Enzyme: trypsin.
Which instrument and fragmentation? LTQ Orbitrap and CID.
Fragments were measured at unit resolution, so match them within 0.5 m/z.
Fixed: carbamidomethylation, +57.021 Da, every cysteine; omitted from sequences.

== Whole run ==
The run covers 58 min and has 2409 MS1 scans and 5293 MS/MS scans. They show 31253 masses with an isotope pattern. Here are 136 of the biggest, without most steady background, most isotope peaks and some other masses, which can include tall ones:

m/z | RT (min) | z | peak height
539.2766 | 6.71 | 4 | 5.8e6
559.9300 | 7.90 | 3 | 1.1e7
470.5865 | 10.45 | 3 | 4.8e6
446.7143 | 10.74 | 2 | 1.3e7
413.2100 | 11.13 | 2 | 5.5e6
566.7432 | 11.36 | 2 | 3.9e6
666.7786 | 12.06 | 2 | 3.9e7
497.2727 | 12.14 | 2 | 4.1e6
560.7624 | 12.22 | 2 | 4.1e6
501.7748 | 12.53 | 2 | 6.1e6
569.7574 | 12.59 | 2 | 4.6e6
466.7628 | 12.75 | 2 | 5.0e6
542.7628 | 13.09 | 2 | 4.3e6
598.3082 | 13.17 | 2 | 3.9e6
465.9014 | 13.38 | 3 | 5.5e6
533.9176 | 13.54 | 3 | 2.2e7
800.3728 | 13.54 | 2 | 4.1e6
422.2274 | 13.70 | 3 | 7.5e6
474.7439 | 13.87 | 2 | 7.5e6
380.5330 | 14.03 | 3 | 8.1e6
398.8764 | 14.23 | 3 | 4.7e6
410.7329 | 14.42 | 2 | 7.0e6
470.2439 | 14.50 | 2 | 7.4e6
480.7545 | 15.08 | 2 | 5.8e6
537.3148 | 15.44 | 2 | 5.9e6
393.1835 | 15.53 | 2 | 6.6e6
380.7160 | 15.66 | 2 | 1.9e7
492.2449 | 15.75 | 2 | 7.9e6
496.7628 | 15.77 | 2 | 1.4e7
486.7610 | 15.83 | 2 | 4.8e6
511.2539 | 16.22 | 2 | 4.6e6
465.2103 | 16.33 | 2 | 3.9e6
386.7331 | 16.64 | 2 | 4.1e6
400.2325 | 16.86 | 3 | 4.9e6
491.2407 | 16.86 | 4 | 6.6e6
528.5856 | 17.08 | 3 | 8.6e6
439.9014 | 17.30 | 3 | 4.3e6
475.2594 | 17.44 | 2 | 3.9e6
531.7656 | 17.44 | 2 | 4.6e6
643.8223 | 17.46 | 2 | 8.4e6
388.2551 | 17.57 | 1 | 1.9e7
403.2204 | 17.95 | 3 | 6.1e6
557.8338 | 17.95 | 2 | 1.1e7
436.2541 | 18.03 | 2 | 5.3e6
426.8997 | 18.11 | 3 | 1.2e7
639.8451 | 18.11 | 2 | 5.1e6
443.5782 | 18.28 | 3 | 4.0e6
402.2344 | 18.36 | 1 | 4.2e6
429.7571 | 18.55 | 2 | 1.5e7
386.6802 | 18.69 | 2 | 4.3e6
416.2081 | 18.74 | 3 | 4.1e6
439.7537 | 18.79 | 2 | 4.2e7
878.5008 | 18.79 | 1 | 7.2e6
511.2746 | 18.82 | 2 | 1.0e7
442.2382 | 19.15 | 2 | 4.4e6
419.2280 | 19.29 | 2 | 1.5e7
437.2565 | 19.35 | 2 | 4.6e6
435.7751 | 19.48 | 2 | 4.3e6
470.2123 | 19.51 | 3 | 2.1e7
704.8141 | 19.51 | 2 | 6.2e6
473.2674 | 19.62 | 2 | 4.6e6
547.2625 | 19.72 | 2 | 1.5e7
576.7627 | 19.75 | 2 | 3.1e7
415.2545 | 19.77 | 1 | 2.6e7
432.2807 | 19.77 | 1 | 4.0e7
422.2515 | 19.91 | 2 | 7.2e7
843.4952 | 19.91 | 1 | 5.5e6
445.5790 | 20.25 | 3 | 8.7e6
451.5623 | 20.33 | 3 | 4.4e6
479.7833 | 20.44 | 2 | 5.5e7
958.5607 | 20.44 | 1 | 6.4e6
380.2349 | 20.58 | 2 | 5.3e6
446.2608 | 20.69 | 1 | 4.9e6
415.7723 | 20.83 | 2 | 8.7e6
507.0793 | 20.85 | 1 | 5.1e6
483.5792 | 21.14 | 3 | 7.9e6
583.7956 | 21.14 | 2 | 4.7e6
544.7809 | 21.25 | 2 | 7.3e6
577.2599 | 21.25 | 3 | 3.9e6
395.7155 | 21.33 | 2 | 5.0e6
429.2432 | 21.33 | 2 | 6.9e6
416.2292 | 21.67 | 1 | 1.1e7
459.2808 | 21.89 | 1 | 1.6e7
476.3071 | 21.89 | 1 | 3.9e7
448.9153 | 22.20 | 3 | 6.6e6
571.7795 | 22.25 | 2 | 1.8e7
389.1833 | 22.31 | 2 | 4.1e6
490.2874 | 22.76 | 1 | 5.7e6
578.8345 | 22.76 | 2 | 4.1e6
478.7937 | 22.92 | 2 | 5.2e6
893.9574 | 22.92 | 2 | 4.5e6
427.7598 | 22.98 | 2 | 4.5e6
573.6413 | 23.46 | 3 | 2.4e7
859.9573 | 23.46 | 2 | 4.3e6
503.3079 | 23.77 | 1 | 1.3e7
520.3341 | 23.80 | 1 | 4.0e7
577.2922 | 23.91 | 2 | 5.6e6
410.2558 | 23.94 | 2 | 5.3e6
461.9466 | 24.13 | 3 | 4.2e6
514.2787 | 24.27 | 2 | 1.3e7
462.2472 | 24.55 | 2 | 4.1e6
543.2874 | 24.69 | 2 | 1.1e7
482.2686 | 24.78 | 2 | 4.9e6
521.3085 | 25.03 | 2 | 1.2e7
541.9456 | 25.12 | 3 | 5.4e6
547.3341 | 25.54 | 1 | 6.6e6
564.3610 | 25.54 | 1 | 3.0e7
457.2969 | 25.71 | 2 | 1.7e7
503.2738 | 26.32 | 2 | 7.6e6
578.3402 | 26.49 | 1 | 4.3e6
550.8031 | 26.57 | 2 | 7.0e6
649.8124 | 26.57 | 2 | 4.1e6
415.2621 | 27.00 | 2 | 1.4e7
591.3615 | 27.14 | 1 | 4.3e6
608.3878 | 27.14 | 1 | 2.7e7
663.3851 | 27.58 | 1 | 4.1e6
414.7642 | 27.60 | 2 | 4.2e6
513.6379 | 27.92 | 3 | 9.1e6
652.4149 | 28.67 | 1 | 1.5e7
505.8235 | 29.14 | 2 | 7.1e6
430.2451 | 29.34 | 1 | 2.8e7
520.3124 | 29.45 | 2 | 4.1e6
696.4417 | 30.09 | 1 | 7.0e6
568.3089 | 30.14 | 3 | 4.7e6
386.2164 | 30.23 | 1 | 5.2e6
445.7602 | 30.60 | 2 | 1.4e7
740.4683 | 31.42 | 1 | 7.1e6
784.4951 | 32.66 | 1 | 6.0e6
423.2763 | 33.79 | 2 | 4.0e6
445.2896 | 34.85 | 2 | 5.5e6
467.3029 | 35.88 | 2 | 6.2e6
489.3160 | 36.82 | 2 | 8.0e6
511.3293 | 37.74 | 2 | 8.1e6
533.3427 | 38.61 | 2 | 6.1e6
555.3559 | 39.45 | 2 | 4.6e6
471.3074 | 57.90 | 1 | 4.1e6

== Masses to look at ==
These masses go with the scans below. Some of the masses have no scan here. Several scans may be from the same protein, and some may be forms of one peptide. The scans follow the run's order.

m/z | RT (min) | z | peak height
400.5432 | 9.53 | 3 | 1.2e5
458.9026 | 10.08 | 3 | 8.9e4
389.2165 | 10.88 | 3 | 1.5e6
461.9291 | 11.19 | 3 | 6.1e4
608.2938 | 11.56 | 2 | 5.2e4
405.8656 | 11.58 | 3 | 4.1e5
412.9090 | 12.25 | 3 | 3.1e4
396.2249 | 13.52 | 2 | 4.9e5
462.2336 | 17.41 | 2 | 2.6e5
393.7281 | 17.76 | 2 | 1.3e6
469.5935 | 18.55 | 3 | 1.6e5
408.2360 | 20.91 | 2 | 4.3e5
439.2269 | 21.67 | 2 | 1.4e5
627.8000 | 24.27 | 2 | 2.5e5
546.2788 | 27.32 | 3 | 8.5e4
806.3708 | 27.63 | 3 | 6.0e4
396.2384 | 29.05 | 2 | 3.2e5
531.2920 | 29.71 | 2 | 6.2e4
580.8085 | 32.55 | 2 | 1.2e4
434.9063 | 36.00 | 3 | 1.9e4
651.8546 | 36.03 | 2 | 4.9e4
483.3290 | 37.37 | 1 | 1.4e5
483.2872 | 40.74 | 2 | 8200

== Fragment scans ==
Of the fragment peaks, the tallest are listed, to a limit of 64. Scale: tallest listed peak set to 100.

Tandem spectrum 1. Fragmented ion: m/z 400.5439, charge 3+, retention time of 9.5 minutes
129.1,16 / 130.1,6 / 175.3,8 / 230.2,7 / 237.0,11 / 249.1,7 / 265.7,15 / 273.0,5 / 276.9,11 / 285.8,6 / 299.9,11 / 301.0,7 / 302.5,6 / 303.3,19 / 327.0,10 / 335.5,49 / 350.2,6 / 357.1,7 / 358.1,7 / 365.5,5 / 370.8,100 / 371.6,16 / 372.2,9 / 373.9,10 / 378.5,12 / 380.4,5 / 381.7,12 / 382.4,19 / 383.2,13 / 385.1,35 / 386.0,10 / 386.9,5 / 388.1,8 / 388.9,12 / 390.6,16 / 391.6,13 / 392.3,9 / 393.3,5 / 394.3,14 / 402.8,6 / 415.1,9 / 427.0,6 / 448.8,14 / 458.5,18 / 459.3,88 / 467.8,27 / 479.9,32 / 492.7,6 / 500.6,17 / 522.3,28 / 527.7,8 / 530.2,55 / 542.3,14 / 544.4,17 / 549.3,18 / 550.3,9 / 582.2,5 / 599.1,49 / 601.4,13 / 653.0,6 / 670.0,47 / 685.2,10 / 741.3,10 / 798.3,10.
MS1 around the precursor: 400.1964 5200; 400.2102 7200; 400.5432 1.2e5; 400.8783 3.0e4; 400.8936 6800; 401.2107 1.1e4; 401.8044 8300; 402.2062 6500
Match: SAENGAPIDAVR, probability 0.40
Fragment assignments: y1 175.3, y6^2 335.5, y7 741.3, y8 798.3, b5 459.3, b6 530.2, b6^2 265.7, b8^2 370.8, b4-17 385.1, b4-17+i 386.0

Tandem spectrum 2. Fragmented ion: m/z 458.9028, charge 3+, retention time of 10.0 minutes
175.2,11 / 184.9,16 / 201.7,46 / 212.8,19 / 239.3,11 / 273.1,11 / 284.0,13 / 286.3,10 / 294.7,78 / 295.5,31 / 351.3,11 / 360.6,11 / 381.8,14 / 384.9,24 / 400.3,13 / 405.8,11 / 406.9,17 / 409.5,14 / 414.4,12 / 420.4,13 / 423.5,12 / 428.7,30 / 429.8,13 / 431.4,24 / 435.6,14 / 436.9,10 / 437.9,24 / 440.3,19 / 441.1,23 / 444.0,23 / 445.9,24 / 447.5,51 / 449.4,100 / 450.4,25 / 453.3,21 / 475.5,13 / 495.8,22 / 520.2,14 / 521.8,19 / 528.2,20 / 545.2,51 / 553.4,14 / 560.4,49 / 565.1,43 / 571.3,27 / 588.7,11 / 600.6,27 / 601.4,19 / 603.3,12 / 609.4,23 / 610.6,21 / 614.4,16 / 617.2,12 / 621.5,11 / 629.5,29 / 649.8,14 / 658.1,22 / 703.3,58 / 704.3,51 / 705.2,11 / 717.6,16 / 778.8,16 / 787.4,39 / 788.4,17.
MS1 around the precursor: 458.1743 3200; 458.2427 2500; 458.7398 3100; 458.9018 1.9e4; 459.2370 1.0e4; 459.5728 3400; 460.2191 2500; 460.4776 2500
Match: VRECLEADRAR, probability 0.99
Fragment assignments: y1 175.2, y3^2 201.7, y5^2 294.7, y8^2 495.8, y9^2 560.4, b4 545.2, b4^2 273.1, b5 658.1, b6 787.4, b9^2 565.1, b6+i 788.4

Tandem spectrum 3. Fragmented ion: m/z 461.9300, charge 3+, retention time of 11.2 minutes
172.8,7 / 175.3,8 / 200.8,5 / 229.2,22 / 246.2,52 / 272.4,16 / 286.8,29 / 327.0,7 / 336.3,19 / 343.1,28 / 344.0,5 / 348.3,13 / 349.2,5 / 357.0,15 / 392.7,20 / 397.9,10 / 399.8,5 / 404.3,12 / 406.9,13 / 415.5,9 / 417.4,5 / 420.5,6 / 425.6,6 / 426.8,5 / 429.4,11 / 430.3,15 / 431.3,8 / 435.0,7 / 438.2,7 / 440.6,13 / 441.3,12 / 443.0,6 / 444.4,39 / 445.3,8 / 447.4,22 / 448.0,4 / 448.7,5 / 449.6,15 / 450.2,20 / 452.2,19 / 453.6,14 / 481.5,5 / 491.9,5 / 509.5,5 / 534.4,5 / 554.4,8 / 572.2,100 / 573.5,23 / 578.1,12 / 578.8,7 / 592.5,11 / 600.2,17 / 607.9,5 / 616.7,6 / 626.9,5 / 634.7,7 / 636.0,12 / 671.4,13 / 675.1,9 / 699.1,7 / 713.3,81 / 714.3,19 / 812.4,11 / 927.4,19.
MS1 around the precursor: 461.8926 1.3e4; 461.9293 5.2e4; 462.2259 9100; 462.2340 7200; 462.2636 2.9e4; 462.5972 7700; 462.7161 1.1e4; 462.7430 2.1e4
Match: TVRENIVN[+0.9840]GKPR, probability 0.98
Fragment assignments: y4^2 229.2, y5 572.2, y5^2 286.8, y6 671.4, y6^2 336.3, y7^2 392.7, y8^2 450.2, y9^3 343.1, y10^2 592.5, b5 600.2, b6 713.3, b7 812.4, b7^2 406.9, b8 927.4, b6-18^2 348.3, b6+i 714.3

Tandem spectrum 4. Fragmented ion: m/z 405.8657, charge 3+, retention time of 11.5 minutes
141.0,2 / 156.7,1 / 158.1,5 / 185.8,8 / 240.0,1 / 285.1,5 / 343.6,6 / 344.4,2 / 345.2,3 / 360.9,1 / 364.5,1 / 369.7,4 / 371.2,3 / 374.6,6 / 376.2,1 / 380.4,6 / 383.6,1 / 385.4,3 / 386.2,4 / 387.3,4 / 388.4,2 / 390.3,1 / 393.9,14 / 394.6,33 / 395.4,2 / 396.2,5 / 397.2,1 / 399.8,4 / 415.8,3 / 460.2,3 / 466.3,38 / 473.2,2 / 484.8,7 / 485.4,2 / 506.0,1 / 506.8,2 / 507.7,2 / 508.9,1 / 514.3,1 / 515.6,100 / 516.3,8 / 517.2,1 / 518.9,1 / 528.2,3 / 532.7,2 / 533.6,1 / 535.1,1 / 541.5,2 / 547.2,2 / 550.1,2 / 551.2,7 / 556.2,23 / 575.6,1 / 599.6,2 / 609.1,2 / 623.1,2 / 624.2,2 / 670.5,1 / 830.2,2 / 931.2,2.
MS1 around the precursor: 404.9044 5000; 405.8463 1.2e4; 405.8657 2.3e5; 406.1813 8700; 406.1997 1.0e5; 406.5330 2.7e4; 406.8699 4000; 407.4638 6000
Match: NAVTCGSIEHK, probability 0.99
Fragment assignments: y7^2 415.8, y8^2 466.3, y9^2 515.6, y10^2 551.2, b3 285.1, b4 386.2, y3-17 396.2, y9-18^2 506.8, b5-18 528.2, a2 158.1, y3-17+i 397.2

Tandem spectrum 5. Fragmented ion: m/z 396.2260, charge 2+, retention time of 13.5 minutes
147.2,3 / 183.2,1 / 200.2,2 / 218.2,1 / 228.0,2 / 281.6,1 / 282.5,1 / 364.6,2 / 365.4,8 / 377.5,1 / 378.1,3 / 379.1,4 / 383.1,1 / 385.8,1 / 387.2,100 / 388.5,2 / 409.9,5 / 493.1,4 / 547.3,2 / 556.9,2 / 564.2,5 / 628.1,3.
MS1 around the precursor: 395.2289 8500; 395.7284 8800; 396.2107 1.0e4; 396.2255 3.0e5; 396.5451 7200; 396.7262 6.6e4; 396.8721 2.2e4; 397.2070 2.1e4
Match: QVAQFAK, probability 0.90
Fragment assignments: y1 147.2, y3 365.4, y4 493.1, y5 564.2, y5-17 547.3, b6-17 628.1, prec-18^2 387.2

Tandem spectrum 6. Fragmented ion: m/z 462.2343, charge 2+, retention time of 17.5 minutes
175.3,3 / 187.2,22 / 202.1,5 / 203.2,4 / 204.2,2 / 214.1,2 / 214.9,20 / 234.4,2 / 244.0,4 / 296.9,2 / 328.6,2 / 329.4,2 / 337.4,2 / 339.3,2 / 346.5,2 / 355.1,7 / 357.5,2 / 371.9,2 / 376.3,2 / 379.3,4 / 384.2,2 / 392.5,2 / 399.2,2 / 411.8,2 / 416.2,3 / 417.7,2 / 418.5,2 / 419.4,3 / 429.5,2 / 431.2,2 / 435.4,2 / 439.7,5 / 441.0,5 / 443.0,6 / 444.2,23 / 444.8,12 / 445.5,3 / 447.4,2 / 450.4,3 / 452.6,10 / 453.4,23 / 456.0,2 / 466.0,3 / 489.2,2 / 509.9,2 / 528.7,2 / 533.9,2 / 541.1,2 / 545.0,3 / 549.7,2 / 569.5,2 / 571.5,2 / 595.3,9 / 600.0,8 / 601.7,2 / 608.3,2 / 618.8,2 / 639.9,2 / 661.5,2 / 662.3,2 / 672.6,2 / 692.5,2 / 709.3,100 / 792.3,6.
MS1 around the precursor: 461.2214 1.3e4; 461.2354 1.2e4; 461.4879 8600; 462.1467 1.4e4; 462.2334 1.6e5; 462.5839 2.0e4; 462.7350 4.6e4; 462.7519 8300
Match: TLNESGFR, probability 0.85
Fragment assignments: y1 175.3, y3 379.3, y5 595.3, y6 709.3, y6^2 355.1, b2 214.9, a2 187.2, prec-18^2 453.4

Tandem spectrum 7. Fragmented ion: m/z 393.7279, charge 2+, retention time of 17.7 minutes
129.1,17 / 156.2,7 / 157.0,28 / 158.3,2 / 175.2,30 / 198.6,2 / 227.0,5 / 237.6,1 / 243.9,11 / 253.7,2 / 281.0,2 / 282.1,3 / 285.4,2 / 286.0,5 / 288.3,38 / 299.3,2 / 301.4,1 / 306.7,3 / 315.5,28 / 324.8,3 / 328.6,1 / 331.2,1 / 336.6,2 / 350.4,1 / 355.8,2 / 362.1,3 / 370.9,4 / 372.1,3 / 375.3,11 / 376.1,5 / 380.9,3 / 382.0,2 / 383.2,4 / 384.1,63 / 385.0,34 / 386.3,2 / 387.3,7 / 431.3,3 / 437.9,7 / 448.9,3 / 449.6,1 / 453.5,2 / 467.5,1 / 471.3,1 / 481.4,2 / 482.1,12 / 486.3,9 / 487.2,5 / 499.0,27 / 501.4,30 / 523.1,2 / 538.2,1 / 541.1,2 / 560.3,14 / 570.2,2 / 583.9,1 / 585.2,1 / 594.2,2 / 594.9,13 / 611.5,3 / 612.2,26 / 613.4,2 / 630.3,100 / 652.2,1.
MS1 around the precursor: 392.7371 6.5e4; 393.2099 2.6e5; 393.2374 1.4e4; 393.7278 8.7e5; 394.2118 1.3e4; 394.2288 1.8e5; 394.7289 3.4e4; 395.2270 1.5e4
Match: GVENVIR, probability 0.80
Fragment assignments: y1 175.2, y2 288.3, y3 387.3, y4 501.4, y5 630.3, y5^2 315.5, b2 157.0, b3 286.0, b5 499.0, b6 612.2, b4-17 383.2, b5-17 482.1, b6-18 594.2, a2 129.1

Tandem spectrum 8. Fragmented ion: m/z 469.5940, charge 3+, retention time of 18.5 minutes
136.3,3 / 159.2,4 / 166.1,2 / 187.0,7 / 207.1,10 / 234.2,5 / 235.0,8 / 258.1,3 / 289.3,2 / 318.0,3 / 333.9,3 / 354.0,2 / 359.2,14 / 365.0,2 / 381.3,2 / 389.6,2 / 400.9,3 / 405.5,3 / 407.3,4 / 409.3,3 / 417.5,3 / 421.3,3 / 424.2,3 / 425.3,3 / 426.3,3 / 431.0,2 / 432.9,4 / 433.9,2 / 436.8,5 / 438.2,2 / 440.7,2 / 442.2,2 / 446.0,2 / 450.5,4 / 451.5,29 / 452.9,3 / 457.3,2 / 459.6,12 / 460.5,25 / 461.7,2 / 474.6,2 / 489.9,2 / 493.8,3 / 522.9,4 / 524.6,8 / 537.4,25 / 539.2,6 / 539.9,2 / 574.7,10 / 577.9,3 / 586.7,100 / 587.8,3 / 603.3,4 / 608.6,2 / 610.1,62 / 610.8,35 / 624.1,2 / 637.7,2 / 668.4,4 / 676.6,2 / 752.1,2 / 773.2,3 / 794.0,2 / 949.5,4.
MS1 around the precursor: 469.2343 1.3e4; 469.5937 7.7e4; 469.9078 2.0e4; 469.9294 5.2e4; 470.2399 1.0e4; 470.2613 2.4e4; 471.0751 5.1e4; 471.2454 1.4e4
Match: AYVSETGKIVPSR, probability 0.70
Fragment assignments: y3 359.2, y9^2 493.8, y10^2 537.4, y11^2 586.7, y12^2 668.4, b2 235.0, b4 421.3, b9 949.5, a2 207.1

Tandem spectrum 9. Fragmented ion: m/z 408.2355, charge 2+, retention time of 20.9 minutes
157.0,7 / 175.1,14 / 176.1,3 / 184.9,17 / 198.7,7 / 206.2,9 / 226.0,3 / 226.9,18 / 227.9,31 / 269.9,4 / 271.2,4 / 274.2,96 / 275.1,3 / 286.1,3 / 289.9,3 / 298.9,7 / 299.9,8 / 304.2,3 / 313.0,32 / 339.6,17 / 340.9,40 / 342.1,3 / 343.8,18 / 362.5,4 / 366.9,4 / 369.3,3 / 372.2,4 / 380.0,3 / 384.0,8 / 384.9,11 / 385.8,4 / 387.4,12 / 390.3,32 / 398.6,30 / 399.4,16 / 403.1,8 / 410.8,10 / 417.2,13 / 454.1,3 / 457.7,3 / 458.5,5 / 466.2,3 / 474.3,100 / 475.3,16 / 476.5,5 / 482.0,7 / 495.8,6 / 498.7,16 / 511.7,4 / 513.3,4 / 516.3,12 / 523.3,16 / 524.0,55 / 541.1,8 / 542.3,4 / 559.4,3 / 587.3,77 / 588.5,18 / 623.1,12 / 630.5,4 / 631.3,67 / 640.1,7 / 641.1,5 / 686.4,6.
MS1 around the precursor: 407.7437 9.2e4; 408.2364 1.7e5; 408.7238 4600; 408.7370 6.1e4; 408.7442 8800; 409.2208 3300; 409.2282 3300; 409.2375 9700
Match: EDIAIVR, probability 0.85
Fragment assignments: y1 175.1, y2 274.2, y3 387.4, y6 686.4, y6^2 343.8, b5 542.3, y3-18 369.3

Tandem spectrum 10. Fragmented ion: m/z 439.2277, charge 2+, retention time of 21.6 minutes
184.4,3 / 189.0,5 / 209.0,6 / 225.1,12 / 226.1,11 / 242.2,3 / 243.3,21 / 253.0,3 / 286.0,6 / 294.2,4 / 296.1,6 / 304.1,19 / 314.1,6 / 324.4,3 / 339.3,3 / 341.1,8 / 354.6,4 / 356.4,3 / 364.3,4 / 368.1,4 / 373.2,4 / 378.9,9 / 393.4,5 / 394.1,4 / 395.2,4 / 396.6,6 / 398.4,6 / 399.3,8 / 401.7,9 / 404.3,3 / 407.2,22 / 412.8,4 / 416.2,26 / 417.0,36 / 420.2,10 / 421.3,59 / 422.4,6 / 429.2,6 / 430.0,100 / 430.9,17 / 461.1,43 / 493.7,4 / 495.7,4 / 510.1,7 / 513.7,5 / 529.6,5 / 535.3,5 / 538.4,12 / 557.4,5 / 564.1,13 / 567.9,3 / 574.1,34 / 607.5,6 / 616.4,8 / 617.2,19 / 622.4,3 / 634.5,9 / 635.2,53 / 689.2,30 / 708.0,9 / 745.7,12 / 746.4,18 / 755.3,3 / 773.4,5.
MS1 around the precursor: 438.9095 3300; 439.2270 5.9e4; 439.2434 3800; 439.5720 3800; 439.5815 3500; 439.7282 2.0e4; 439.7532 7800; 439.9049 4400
Match: NKAM[+15.9949]LDGL, probability 0.99
Fragment assignments: y2 189.0, y3 304.1, y4 417.0, y5 564.1, y6 635.2, b3 314.1, b4 461.1, b5 574.1, b6 689.2, y6-18 617.2, b2-18 225.1, b3-18 296.1, prec-18^2 430.0

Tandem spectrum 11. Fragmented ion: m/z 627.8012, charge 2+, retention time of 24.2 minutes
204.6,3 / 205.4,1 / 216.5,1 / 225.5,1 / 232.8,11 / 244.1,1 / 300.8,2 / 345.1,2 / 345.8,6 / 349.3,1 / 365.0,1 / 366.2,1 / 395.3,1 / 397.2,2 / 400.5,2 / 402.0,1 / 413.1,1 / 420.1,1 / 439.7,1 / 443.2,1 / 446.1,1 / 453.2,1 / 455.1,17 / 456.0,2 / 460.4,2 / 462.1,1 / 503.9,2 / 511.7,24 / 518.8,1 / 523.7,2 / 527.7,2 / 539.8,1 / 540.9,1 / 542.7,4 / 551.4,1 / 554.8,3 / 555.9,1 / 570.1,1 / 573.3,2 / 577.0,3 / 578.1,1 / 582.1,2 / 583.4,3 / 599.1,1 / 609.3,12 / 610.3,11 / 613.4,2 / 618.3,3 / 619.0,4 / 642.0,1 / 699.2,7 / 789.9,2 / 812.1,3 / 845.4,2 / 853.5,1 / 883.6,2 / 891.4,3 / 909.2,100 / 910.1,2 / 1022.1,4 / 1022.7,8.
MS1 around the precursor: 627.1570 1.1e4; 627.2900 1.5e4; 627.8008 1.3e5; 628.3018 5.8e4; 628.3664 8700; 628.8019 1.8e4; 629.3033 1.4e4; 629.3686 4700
Match: TMIPLGSCTM[+15.9949]K, probability 0.99
Fragment assignments: y7 812.1, y8 909.2, y8^2 455.1, y9 1022.1, y9^2 511.7, y10^2 577.0, b2 232.8, b3 345.8, y8-18 891.4, y8+i 910.1

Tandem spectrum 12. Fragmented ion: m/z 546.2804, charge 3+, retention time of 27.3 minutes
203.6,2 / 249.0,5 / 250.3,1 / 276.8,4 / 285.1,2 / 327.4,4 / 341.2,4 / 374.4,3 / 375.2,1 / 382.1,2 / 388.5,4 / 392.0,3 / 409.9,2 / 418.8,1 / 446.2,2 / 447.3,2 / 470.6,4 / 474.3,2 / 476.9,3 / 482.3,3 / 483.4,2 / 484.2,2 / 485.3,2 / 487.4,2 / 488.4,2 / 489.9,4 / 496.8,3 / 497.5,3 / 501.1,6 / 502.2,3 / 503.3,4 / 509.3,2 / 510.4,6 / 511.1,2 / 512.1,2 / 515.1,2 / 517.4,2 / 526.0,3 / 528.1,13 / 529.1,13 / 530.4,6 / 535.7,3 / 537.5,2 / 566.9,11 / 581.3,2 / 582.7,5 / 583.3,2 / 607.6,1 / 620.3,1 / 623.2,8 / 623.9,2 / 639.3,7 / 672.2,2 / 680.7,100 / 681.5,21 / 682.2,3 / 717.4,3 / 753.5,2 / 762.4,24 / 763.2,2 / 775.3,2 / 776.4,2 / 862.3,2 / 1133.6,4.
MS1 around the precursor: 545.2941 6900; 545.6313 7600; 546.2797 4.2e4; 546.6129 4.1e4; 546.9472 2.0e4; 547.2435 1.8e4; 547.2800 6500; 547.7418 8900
Match: LYDLDIESGAREQK, probability 0.99
Fragment assignments: y7^2 388.5, y10^2 566.9, y12^2 680.7, y13^2 762.4, b3 392.0

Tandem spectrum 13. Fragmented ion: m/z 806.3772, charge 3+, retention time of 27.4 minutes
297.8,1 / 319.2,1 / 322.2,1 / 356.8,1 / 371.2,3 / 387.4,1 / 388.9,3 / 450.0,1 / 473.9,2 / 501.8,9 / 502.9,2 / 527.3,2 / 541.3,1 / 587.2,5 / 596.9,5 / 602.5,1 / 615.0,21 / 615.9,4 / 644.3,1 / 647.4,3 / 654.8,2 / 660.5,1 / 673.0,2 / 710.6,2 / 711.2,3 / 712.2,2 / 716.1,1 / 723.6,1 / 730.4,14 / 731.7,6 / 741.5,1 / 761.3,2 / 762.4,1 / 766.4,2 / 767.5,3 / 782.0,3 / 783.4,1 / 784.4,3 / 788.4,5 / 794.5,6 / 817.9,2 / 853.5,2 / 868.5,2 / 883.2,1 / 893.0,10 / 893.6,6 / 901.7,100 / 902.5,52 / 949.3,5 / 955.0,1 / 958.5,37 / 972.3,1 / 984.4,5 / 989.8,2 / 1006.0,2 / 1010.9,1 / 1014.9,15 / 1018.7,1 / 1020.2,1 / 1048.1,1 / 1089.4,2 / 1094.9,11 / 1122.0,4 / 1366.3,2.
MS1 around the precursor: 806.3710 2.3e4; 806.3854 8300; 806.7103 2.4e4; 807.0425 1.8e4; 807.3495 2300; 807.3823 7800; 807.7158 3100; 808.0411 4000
Match: DICLIPSSAHGTNPATANM[+15.9949]AGM[+15.9949]R, probability 0.99
Fragment assignments: y5 596.9, y6 711.2, y7 782.0, y15^2 766.4, y18^2 901.7, y19^2 958.5, y20^2 1014.9, y21^2 1094.9, b3 388.9, b4 501.8, b5 615.0, b13 1366.3, b15^2 767.5, b19^2 984.4, b22^2 1122.0, y19-18^2 949.3, y21^3 or y14^2 730.4, y18-18^2 or y18-17^2 893.0, b4+i 502.9, b5+i 615.9

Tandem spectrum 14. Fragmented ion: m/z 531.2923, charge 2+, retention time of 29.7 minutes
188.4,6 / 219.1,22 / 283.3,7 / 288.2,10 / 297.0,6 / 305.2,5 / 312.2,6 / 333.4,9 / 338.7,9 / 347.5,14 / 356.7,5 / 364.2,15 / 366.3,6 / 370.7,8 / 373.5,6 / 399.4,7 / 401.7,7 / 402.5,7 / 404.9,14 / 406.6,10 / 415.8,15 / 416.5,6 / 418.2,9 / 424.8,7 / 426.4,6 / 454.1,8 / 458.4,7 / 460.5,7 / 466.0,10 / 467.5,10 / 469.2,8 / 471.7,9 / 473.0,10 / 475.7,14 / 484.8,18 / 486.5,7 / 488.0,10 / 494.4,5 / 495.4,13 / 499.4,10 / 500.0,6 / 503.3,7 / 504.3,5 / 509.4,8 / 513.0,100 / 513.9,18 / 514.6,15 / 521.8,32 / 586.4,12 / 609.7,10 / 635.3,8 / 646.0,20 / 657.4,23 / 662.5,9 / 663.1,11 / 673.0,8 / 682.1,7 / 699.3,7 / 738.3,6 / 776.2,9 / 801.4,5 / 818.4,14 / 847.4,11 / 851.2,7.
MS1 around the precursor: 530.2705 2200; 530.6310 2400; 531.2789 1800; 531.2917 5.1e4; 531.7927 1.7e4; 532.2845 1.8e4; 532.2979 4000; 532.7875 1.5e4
Match: AFDAAGLQIR, probability 0.98
Fragment assignments: y2 288.2, y5 586.4, y6 657.4, b2 219.1, b4 404.9, b7 646.0

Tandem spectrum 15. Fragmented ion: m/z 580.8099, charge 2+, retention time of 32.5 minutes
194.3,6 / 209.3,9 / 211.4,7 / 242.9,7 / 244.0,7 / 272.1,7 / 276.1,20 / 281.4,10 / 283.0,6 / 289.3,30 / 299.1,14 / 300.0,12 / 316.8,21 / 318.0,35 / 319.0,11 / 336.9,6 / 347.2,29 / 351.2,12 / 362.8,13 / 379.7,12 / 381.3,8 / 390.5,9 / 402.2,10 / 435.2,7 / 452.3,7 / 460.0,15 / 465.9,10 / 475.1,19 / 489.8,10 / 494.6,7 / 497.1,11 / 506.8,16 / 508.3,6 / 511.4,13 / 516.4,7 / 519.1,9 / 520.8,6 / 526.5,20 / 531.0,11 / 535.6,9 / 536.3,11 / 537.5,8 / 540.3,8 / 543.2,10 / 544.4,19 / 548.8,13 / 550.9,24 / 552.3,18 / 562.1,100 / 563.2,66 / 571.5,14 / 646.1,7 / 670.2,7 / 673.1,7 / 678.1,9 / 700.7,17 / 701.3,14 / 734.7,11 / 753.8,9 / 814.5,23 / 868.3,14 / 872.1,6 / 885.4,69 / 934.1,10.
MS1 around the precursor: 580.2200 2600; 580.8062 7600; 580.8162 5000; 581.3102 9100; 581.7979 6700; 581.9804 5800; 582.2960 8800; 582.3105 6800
Match: M[+15.9949]QALDALLNR, probability 0.98
Fragment assignments: y2 289.3, y3 402.2, y6 701.3, y6^2 351.2, y7 814.5, y8 885.4, b2 276.1, b3 347.2, y2-17 272.1

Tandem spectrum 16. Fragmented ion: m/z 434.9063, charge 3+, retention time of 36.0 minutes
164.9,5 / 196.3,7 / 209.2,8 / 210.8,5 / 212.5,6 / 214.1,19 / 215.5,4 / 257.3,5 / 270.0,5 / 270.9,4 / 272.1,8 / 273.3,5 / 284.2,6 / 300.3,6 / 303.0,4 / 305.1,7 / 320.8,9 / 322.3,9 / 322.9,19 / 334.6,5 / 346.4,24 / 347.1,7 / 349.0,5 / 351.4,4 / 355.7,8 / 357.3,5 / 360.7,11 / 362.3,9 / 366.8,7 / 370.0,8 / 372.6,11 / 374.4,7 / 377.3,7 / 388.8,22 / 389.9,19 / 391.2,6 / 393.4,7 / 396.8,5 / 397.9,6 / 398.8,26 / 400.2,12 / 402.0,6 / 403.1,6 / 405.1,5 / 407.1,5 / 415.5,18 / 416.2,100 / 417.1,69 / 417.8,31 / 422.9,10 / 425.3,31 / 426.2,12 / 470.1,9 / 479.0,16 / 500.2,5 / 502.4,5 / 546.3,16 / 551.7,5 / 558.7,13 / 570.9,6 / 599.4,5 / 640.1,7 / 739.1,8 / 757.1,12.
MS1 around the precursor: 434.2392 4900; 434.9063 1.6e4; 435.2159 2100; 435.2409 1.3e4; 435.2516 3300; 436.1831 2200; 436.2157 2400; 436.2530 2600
Match: ADLTVASVLSGNR, probability 0.95
Fragment assignments: y5 546.3, y7^2 366.8, y10^2 502.4, y11^2 558.7, b5 500.2, y4-17 416.2, b7-18^2 320.8, a3 or y2-17 272.1

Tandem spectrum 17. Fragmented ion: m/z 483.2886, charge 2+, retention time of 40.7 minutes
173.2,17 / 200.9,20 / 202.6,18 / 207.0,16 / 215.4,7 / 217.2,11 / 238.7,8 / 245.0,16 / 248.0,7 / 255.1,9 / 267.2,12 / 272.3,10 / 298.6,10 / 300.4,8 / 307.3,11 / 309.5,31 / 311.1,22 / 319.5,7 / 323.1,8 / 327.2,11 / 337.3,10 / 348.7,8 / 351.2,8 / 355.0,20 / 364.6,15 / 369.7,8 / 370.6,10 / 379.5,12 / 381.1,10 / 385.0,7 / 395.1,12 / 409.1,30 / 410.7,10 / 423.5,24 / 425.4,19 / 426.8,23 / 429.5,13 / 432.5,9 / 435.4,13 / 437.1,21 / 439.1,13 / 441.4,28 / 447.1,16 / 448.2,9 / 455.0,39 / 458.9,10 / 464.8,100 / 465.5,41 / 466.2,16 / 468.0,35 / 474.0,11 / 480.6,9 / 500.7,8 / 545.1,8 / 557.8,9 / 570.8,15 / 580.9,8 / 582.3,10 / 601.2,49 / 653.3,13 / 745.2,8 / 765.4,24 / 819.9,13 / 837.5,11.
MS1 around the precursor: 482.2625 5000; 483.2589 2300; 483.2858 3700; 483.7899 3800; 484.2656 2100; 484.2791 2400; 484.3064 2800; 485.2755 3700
Match: SLVSLFATK, probability 0.65
Fragment assignments: y2 248.0, y4 466.2, y7 765.4, b2 200.9, a2 173.2

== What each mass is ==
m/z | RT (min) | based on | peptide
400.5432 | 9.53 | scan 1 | SAENGAPIDAVR (only a guess)
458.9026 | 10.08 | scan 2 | VRECLEADRAR
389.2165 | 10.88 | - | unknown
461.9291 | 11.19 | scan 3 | TVRENIVN[+0.9840]GKPR
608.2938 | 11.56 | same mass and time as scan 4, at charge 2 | NAVTCGSIEHK
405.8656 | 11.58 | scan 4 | NAVTCGSIEHK
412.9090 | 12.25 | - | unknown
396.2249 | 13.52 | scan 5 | QVAQFAK
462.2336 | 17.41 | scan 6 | TLNESGFR
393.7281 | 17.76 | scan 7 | GVENVIR (uncertain)
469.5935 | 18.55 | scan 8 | AYVSETGKIVPSR (uncertain)
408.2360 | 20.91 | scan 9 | EDIAIVR
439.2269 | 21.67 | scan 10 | NKAM[+15.9949]LDGL
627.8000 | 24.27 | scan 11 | TMIPLGSCTM[+15.9949]K
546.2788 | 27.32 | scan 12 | LYDLDIESGAREQK
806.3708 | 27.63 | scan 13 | DICLIPSSAHGTNPATANM[+15.9949]AGM[+15.9949]R
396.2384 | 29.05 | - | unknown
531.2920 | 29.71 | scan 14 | AFDAAGLQIR
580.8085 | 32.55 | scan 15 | M[+15.9949]QALDALLNR
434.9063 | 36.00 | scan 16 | ADLTVASVLSGNR
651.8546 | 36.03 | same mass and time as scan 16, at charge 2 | ADLTVASVLSGNR
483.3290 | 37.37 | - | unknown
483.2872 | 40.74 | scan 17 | SLVSLFATK (uncertain)